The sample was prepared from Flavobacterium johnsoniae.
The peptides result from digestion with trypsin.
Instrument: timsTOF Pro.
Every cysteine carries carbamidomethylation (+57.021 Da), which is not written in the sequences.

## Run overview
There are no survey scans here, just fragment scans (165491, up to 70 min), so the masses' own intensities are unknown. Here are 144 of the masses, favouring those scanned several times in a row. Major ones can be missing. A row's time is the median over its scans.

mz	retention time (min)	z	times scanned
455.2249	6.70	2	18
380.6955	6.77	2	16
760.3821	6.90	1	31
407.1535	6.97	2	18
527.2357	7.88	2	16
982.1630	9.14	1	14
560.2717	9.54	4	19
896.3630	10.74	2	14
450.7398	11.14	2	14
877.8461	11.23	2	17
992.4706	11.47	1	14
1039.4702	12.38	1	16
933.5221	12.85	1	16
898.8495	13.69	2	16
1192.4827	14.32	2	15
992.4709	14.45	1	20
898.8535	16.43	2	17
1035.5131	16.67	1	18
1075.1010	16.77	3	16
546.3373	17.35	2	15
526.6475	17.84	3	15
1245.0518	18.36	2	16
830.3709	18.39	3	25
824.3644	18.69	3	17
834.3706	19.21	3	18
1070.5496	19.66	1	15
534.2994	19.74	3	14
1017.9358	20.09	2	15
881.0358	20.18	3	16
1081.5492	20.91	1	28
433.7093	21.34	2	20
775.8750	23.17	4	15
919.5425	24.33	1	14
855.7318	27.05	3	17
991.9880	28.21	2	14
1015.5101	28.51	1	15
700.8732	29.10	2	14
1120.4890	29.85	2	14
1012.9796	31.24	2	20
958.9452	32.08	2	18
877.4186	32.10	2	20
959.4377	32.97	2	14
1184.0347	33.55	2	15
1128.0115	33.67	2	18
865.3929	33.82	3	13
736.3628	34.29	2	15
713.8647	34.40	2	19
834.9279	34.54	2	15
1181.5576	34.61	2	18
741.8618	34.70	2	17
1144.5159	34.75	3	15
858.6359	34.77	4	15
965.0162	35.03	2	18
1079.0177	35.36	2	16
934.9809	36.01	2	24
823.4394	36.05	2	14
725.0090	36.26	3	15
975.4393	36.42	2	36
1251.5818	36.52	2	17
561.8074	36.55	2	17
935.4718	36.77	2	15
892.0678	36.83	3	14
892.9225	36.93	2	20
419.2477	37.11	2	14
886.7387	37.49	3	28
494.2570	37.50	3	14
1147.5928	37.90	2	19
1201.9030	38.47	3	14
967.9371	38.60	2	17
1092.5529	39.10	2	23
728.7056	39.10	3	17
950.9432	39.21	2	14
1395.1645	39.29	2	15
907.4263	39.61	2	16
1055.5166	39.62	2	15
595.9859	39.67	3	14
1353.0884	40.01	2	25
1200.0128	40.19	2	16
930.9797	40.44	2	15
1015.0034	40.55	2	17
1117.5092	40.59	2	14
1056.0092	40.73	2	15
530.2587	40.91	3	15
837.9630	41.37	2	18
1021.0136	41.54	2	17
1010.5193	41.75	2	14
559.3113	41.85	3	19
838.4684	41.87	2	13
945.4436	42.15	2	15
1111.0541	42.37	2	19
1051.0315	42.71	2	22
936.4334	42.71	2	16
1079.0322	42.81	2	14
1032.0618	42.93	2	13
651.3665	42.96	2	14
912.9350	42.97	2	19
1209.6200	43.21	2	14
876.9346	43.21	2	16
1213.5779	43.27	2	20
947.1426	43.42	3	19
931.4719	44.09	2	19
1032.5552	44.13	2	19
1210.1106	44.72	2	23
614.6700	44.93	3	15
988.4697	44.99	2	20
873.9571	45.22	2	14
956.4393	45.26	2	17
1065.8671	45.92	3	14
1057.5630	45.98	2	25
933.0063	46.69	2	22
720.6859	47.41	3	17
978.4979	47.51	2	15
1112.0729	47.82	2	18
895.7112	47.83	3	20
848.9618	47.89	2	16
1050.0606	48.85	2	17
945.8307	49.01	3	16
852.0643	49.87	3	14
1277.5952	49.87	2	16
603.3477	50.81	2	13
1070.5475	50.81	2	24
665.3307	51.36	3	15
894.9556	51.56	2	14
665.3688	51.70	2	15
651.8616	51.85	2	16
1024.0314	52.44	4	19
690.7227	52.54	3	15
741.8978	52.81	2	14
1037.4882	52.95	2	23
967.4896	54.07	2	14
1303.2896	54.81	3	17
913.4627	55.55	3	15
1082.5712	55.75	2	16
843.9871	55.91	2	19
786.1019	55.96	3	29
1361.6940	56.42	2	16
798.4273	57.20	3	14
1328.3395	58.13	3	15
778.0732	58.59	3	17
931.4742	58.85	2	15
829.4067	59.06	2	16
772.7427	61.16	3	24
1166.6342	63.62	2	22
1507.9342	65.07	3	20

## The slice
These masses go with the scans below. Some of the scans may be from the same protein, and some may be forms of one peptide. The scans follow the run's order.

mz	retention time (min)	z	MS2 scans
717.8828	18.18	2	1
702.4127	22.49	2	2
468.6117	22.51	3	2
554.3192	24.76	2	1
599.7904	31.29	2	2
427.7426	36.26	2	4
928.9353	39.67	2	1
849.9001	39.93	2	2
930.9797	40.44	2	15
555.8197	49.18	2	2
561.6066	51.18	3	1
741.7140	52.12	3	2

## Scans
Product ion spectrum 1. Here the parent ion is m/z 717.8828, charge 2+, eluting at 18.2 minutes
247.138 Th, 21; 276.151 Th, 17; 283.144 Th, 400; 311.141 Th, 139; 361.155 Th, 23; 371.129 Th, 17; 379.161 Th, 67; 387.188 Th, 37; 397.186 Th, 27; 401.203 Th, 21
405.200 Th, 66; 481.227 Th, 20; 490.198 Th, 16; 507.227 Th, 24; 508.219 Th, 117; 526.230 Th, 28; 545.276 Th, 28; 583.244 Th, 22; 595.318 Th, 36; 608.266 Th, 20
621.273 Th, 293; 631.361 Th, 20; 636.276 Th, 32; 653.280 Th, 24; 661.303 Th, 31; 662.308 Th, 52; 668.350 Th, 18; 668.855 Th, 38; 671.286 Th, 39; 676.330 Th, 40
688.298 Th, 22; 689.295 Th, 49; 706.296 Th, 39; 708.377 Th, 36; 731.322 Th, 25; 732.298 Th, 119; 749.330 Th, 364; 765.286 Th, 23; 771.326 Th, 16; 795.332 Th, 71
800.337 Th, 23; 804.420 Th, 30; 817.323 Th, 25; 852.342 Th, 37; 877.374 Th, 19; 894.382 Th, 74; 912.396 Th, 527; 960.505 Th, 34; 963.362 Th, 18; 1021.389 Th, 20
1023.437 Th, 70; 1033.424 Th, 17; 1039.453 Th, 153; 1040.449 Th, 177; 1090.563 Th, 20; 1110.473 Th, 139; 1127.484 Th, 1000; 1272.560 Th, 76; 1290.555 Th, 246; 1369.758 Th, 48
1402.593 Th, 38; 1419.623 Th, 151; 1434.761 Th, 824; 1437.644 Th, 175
Putative IDs:
#1 VFVEGVKTNNEAK - good
Protein: DNA-binding protein HU-beta (BKM63_08655, A0A1B2TXU4)
Interpreted peaks:
- 545.276: y_10++
- 668.350: y_12++
- 676.330: y_6
- 804.420: y_7
- 960.505: y_9
- 1434.761: prec

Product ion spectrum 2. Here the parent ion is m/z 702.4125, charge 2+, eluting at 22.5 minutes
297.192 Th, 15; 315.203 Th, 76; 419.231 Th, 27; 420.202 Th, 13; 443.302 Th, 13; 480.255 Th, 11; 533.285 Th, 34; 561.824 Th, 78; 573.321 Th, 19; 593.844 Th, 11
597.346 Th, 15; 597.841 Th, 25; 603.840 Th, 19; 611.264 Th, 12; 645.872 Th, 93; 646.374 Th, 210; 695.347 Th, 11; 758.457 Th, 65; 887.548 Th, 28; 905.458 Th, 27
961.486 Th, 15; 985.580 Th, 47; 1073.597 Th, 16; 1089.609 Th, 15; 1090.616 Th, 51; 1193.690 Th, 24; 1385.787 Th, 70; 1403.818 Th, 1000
Putative IDs:
#1 IPAHNIPAFKPAK - firm
Protein: DNA-binding protein HU-beta (BKM63_08655, A0A1B2TXU4)
Interpreted peaks:
- 297.192: y_3-H2O
- 315.203: y_3
- 420.202: int(PAHN)
- 443.302: y_4
- 533.285: b_5
- 561.824: y_10++
- 593.844: b_11++
- 597.346: y_11++
- 645.872: y_12++
- 646.374: b_6
- 758.457: y_7
- 985.580: y_9
- 1089.609: b_10
- 1193.690: y_11
- 1403.818: prec

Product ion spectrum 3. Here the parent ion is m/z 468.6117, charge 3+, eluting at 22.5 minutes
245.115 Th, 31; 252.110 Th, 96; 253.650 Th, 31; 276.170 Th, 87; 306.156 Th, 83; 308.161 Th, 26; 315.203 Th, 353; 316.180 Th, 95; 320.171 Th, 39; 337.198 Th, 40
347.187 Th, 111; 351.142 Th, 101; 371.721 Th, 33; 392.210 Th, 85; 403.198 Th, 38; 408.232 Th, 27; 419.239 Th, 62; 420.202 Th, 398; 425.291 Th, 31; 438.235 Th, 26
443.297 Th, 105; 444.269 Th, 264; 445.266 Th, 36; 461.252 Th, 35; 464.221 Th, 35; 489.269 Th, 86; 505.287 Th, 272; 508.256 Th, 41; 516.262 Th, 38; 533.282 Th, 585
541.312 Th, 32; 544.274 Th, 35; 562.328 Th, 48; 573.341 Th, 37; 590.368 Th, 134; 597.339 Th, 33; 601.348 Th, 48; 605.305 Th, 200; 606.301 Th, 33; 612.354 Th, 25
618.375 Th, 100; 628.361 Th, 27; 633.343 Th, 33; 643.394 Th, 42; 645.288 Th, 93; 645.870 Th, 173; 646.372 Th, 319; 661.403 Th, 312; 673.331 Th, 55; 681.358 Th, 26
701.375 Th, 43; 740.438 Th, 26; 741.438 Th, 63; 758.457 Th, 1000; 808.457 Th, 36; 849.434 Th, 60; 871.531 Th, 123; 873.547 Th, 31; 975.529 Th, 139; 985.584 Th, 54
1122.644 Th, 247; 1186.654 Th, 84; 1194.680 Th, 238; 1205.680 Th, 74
The same neutral mass as scan 2, at another charge and at about the same time. The peaks in common include scan 2's b_5, b_6, y_3, y_4, y_7, y_9, y_11++ and y_12++.
Putative IDs:
#1 IPAHNIPAFKPAK - firm
Protein: DNA-binding protein HU-beta (BKM63_08655, A0A1B2TXU4)
Interpreted peaks:
- 252.110: int(HN)
- 276.170: int(FK)
- 306.156: int(PAH)
- 315.203: y_3
- 419.239: b_4
- 420.202: int(PAHN)
- 443.297: y_4
- 505.287: a_5
- 516.262: b_5-NH3
- 533.282: b_5
- 541.312: int(PAFKP)
- 573.341: y_5-NH3
- 590.368: y_5
- 597.339: y_11++
- 612.354: int(PAFKPA)
- 618.375: a_6
- 628.361: b_6-H2O
- 645.870: y_12++
- 646.372: b_6
- 661.403: y_6
- 741.438: y_7-NH3
- 758.457: y_7
- 871.531: y_8
- 985.584: y_9
- 1122.644: y_10

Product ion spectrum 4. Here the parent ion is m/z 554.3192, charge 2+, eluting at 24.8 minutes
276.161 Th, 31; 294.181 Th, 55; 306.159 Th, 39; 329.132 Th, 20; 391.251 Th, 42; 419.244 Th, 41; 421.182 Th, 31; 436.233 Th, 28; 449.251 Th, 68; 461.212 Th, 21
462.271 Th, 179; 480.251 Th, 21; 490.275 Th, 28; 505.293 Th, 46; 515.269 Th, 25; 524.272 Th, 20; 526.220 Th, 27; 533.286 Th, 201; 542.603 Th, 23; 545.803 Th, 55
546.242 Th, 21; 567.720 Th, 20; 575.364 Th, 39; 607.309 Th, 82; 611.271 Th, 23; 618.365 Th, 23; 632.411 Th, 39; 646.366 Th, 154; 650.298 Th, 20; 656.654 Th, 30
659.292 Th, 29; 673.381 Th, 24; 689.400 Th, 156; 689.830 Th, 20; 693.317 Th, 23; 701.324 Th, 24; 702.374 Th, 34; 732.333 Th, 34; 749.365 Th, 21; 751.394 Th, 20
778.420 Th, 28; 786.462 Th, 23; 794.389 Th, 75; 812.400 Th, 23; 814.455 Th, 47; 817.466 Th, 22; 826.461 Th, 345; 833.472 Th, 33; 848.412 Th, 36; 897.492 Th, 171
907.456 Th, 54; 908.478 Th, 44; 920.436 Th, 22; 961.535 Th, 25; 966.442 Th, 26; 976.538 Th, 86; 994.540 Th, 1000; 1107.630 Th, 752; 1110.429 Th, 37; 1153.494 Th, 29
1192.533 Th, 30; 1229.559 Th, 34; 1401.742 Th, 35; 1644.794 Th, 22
Against scan 2, this peptide measures about 296.19 Da lighter. The peaks in common include that scan's b_5 and b_6. Moved by the same mass, divided by the ion's charge: scan 2's y_7 to 462.271 (y_4 here), y_9 to 689.400 (y_6 here), y_11 to 897.492 (y_8 here), y_11++ to 449.251 (y_8++ here).
Putative IDs:
#1 IPAHNIPAFK - firm
Protein: DNA-binding protein HU-beta (BKM63_08655, A0A1B2TXU4)
Interpreted peaks:
- 294.181: y_2
- 306.159: int(PAH)
- 419.244: b_4
- 436.233: int(AHNI)
- 449.251: y_8++
- 462.271: y_4
- 515.269: b_5-H2O
- 533.286: b_5
- 545.803: prec-NH3++
- 575.364: y_5
- 646.366: b_6
- 689.400: y_6
- 786.462: a_8
- 814.455: b_8
- 826.461: y_7
- 897.492: y_8
- 961.535: b_9
- 994.540: y_9
- 1107.630: prec

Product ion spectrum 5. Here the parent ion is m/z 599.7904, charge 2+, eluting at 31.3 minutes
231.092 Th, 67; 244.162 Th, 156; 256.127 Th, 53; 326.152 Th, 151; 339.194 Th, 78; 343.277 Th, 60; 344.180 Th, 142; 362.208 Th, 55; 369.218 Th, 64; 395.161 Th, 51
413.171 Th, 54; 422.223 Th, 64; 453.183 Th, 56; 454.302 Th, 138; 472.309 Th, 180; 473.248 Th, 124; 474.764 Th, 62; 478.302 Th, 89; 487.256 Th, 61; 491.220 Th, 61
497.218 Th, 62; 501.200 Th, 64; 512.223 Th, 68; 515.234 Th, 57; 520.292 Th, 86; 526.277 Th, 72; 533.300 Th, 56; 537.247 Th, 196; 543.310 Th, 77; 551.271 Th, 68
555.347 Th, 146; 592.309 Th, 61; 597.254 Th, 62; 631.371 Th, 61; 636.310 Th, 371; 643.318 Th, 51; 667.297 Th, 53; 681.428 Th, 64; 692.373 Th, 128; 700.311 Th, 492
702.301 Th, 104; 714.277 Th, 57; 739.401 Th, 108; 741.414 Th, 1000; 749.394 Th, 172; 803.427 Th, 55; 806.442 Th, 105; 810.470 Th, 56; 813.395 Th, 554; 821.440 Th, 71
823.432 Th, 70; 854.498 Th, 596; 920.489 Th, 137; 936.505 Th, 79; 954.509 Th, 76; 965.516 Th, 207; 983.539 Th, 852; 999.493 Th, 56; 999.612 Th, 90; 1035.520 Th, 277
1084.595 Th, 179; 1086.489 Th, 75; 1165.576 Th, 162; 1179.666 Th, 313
Putative IDs:
#1 YDNNDVAIFK - good
Protein: Type IX secretion system membrane protein, PorP/SprF family (SAMN05444388_101268, A0A1M5G651)
Interpreted peaks:
- 478.302: y_4
- 806.442: y_7
- 920.489: y_8
- 1035.520: y_9
Apparently also in the isolation window: LTELGETPIPK [z=2] - b_3 344.180, y_4 454.302, y_5 555.347, y_7 741.414, y_8 854.498, b_9 954.509, y_9 983.539, y_10 1084.595

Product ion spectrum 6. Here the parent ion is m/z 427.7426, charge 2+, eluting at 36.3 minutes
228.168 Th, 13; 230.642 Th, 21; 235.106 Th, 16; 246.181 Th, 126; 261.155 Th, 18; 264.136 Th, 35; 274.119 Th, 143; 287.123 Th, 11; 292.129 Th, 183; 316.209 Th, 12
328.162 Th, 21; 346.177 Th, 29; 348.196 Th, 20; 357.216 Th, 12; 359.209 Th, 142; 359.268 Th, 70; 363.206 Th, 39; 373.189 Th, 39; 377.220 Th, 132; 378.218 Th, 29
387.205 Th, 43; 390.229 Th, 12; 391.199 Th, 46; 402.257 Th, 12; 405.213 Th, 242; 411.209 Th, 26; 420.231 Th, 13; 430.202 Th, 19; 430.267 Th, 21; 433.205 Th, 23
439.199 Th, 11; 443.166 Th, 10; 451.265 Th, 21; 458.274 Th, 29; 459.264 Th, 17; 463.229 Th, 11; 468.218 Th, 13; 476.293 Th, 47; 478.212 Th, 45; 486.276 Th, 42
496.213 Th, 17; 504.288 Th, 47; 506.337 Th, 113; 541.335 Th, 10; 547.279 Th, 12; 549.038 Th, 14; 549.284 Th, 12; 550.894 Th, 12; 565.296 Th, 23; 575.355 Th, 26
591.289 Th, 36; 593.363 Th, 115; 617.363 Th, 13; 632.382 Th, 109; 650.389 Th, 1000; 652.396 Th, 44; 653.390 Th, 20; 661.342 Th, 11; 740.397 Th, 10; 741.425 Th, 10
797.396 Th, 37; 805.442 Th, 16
Putative IDs:
#1 GFGSFIVK - firm
Protein: DNA-binding protein HU-beta (BKM63_08655, A0A1B2TXU4)
Interpreted peaks:
- 235.106: int(SF)
- 246.181: y_2
- 274.119: int(FGS-H2O)
- 292.129: int(FGS)
- 359.268: y_3
- 390.229: y_7-H2O++
- 405.213: int(GSFI)
- 439.199: int(FGSF)
- 478.212: b_5-H2O
- 496.213: b_5
- 506.337: y_4
- 575.355: y_5-H2O
- 591.289: b_6-H2O
- 593.363: y_5
- 632.382: y_6-H2O
- 650.389: y_6

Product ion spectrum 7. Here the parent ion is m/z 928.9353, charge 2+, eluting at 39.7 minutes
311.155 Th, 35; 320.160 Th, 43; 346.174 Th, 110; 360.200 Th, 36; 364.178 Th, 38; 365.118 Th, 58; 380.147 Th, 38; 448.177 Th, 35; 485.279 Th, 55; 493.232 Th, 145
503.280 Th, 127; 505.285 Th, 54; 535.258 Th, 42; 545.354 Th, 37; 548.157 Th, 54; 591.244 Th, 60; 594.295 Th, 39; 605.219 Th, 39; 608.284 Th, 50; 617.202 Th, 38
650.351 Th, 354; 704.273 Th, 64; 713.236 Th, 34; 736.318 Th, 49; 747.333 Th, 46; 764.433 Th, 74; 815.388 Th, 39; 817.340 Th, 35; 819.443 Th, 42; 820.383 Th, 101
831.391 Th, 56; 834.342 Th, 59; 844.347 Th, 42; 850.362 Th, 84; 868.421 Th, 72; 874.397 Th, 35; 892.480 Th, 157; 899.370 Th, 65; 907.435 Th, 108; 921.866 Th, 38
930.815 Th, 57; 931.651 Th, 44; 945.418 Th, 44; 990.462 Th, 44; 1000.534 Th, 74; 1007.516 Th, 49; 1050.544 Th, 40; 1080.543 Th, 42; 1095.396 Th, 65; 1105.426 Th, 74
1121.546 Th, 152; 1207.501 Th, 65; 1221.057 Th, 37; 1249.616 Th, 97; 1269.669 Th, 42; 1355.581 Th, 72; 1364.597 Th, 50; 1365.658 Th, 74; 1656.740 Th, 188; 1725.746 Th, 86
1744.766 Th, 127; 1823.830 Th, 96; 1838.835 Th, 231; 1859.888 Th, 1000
Putative IDs:
#1 LSYEDQNDELFQDIK - firm
Protein: Type IX secretion system membrane protein, PorP/SprF family (SAMN05444388_101268, A0A1M5G651)
Interpreted peaks:
- 346.174: b_3-H2O
- 380.147: int(SYE)
- 485.279: y_4-H2O
- 493.232: b_4
- 503.280: y_4
- 650.351: y_5
- 736.318: b_6
- 747.333: y_12++
- 850.362: b_7
- 892.480: y_7
- 990.462: y_8-NH3
- 1007.516: y_8
- 1121.546: y_9
- 1207.501: b_10
- 1249.616: y_10
- 1656.740: y_13
- 1725.746: y_14-H2O

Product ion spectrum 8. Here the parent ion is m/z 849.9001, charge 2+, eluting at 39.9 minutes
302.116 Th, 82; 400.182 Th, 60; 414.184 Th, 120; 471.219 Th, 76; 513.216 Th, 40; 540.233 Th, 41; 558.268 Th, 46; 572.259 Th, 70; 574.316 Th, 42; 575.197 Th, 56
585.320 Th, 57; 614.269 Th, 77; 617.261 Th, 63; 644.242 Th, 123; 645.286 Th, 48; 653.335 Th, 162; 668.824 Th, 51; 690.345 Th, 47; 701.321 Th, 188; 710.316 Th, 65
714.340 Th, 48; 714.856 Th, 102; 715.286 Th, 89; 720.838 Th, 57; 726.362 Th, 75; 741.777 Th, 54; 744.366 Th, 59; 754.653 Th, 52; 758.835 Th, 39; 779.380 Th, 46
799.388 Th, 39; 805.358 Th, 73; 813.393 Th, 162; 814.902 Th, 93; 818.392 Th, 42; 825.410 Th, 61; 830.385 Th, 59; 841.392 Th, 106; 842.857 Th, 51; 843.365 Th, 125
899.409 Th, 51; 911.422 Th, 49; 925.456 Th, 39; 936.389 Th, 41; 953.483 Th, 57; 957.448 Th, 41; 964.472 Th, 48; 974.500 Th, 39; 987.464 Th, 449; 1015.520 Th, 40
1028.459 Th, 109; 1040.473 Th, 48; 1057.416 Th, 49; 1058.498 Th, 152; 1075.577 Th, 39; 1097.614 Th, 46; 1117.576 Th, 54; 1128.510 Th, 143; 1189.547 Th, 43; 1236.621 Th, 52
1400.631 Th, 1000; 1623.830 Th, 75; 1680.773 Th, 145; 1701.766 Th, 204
Putative IDs:
#1 GDVQATVETFM(ox)EEVK - good
Protein: DNA-binding protein HU-beta (BKM63_08655, A0A1B2TXU4)
Interpreted peaks:
- 400.182: b_4
- 471.219: b_5
- 714.340: y_12++
- 899.409: y_7
- 1028.459: y_8

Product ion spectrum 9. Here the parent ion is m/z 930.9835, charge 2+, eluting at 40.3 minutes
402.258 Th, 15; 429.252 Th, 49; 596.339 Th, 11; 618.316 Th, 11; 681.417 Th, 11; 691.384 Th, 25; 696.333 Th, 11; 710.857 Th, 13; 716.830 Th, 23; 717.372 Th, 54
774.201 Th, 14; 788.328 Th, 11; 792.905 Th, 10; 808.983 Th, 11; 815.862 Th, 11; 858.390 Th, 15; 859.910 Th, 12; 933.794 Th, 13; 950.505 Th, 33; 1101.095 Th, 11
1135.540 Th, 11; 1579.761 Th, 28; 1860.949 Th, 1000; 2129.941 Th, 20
Putative IDs: unidentified

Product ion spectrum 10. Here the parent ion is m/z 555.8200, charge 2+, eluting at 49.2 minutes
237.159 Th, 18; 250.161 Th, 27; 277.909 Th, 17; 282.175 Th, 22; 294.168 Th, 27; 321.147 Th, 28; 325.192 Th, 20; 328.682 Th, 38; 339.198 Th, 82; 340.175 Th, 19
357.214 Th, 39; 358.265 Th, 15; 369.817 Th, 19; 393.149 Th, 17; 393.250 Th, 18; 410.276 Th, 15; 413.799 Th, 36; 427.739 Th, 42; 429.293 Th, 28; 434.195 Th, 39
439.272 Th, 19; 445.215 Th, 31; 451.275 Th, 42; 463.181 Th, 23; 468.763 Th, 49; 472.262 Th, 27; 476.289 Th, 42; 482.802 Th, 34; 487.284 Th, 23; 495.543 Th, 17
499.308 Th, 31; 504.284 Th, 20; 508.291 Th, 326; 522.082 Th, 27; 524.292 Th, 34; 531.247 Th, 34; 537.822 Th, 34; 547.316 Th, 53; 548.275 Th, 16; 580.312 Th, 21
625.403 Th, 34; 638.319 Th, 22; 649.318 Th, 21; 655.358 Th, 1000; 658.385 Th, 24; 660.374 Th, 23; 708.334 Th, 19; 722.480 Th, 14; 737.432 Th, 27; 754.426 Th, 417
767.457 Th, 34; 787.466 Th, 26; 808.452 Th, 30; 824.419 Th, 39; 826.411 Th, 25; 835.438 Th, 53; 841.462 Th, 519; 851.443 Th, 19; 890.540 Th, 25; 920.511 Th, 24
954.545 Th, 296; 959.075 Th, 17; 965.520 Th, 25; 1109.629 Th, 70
Putative IDs:
#1 GVLSVFGLYR - firm
Protein: Type IX secretion system membrane protein, PorP/SprF family (SAMN05444388_101268, A0A1M5G651)
Interpreted peaks:
- 357.214: b_4
- 451.275: y_3
- 508.291: y_4
- 547.316: prec-NH3++
- 655.358: y_5
- 660.374: b_7
- 754.426: y_6
- 841.462: y_7
- 954.545: y_8

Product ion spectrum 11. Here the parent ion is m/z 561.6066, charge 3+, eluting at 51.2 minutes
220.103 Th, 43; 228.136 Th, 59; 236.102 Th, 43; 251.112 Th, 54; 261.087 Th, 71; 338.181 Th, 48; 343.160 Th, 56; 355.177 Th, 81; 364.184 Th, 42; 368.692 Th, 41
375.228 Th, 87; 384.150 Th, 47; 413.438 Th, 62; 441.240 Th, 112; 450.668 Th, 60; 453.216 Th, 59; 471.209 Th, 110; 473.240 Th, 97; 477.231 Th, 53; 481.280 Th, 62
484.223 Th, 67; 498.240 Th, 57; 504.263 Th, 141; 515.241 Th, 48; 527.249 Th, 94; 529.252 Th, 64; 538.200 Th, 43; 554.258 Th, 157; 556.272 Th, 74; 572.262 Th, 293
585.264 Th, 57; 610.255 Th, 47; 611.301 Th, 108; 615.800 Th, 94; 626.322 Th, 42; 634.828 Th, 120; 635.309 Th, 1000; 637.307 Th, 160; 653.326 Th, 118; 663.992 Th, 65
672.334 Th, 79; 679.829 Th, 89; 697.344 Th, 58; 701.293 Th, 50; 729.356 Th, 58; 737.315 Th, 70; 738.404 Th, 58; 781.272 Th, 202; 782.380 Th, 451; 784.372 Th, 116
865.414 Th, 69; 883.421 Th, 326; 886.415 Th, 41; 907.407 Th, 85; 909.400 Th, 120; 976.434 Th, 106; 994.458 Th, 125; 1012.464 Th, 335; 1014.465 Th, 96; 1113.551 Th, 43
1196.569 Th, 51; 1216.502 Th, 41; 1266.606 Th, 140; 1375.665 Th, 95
Putative IDs:
#1 GDVQATVETFMEEVK - firm
Protein: DNA-binding protein HU-beta (BKM63_08655, A0A1B2TXU4)
Interpreted peaks:
- 228.136: int(VQ)
- 343.160: int(DVQ)
- 375.228: y_3
- 453.216: b_5-H2O
- 477.231: int(VETF)
- 504.263: y_4
- 554.258: b_6-H2O
- 556.272: y_9++
- 572.262: b_6
- 635.309: y_5
- 653.326: b_7-H2O
- 697.344: y_12-H2O++
- 782.380: y_6
- 865.414: y_7-H2O
- 883.421: y_7
- 994.458: y_8-H2O
- 1012.464: y_8
- 1266.606: y_11-NH3

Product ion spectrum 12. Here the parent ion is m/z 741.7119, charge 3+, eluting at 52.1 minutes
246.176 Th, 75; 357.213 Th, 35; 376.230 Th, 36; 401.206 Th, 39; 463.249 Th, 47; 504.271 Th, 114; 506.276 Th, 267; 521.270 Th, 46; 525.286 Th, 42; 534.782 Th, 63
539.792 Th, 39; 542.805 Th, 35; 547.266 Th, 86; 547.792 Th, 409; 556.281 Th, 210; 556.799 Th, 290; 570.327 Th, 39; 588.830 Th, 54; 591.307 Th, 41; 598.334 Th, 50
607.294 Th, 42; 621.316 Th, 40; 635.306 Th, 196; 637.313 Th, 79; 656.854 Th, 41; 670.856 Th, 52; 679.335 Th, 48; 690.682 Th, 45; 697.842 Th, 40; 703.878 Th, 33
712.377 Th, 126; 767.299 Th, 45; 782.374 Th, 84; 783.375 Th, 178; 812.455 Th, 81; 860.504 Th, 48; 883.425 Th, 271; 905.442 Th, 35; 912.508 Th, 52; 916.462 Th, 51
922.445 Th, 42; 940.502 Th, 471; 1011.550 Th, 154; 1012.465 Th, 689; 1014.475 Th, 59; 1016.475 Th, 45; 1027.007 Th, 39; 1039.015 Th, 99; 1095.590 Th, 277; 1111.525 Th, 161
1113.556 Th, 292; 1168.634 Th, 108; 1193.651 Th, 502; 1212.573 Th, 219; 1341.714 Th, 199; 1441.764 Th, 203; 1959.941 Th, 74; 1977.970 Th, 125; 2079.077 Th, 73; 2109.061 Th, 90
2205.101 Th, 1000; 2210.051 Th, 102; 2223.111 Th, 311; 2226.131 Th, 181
Relative to scan 11, the neutral mass is about 540.32 Da heavier. The peaks in common include that scan's y_4, y_5, y_6, y_7, y_8 and y_9++.
Putative IDs:
#1 LGLEKGDVQATVETFMEEVK - firm
Protein: DNA-binding protein HU-beta (BKM63_08655, A0A1B2TXU4)
Interpreted peaks:
- 357.213: y_3-H2O
- 401.206: int(ATVE)
- 504.271: y_4
- 506.276: b_10++
- 547.266: y_9-H2O++
- 547.792: b_11-H2O++
- 556.281: y_9++
- 556.799: b_11++
- 635.306: y_5
- 670.856: b_13++
- 697.842: y_12-NH3++
- 712.377: b_14-H2O++
- 782.374: y_6
- 812.455: b_8
- 883.425: y_7
- 912.508: a_9
- 940.502: b_9
- 1011.550: b_10
- 1012.465: y_8
- 1027.007: y_18++
- 1039.015: b_19++
- 1095.590: b_11-NH3
- 1111.525: y_9
- 1193.651: b_12-H2O
- 1212.573: y_10
- 1441.764: b_14
- 1959.941: b_18-H2O
- 1977.970: b_18
- 2223.111: prec

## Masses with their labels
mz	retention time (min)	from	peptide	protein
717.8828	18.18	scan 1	VFVEGVKTNNEAK	DNA-binding protein HU-beta (A0A1B2TXU4)
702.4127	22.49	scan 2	IPAHNIPAFKPAK	DNA-binding protein HU-beta (A0A1B2TXU4)
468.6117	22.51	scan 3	IPAHNIPAFKPAK	DNA-binding protein HU-beta (A0A1B2TXU4)
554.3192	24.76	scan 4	IPAHNIPAFK	DNA-binding protein HU-beta (A0A1B2TXU4)
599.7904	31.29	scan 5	YDNNDVAIFK	Type IX secretion system membrane protein, PorP/SprF family (A0A1M5G651)
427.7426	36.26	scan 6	GFGSFIVK	DNA-binding protein HU-beta (A0A1B2TXU4)
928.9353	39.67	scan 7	LSYEDQNDELFQDIK	Type IX secretion system membrane protein, PorP/SprF family (A0A1M5G651)
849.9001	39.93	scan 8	GDVQATVETFM(ox)EEVK	DNA-binding protein HU-beta (A0A1B2TXU4)
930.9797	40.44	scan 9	unknown	-
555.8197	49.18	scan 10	GVLSVFGLYR	Type IX secretion system membrane protein, PorP/SprF family (A0A1M5G651)
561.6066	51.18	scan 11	GDVQATVETFMEEVK	DNA-binding protein HU-beta (A0A1B2TXU4)
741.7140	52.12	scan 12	LGLEKGDVQATVETFMEEVK	DNA-binding protein HU-beta (A0A1B2TXU4)

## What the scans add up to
- Scans 1, 2, 3, 4, 6, 8, 11 and 12: 6 peptides of DNA-binding protein HU-beta (BKM63_08655, A0A1B2TXU4). These scans cover residues 14-33, 46-53 and 71-96 of its 96 residues.
- Scans 5, 7 and 10: 3 peptides of Type IX secretion system membrane protein, PorP/SprF family (SAMN05444388_101268, A0A1M5G651). These scans cover residues 42-51, 130-144 and 177-186 of its 303 residues.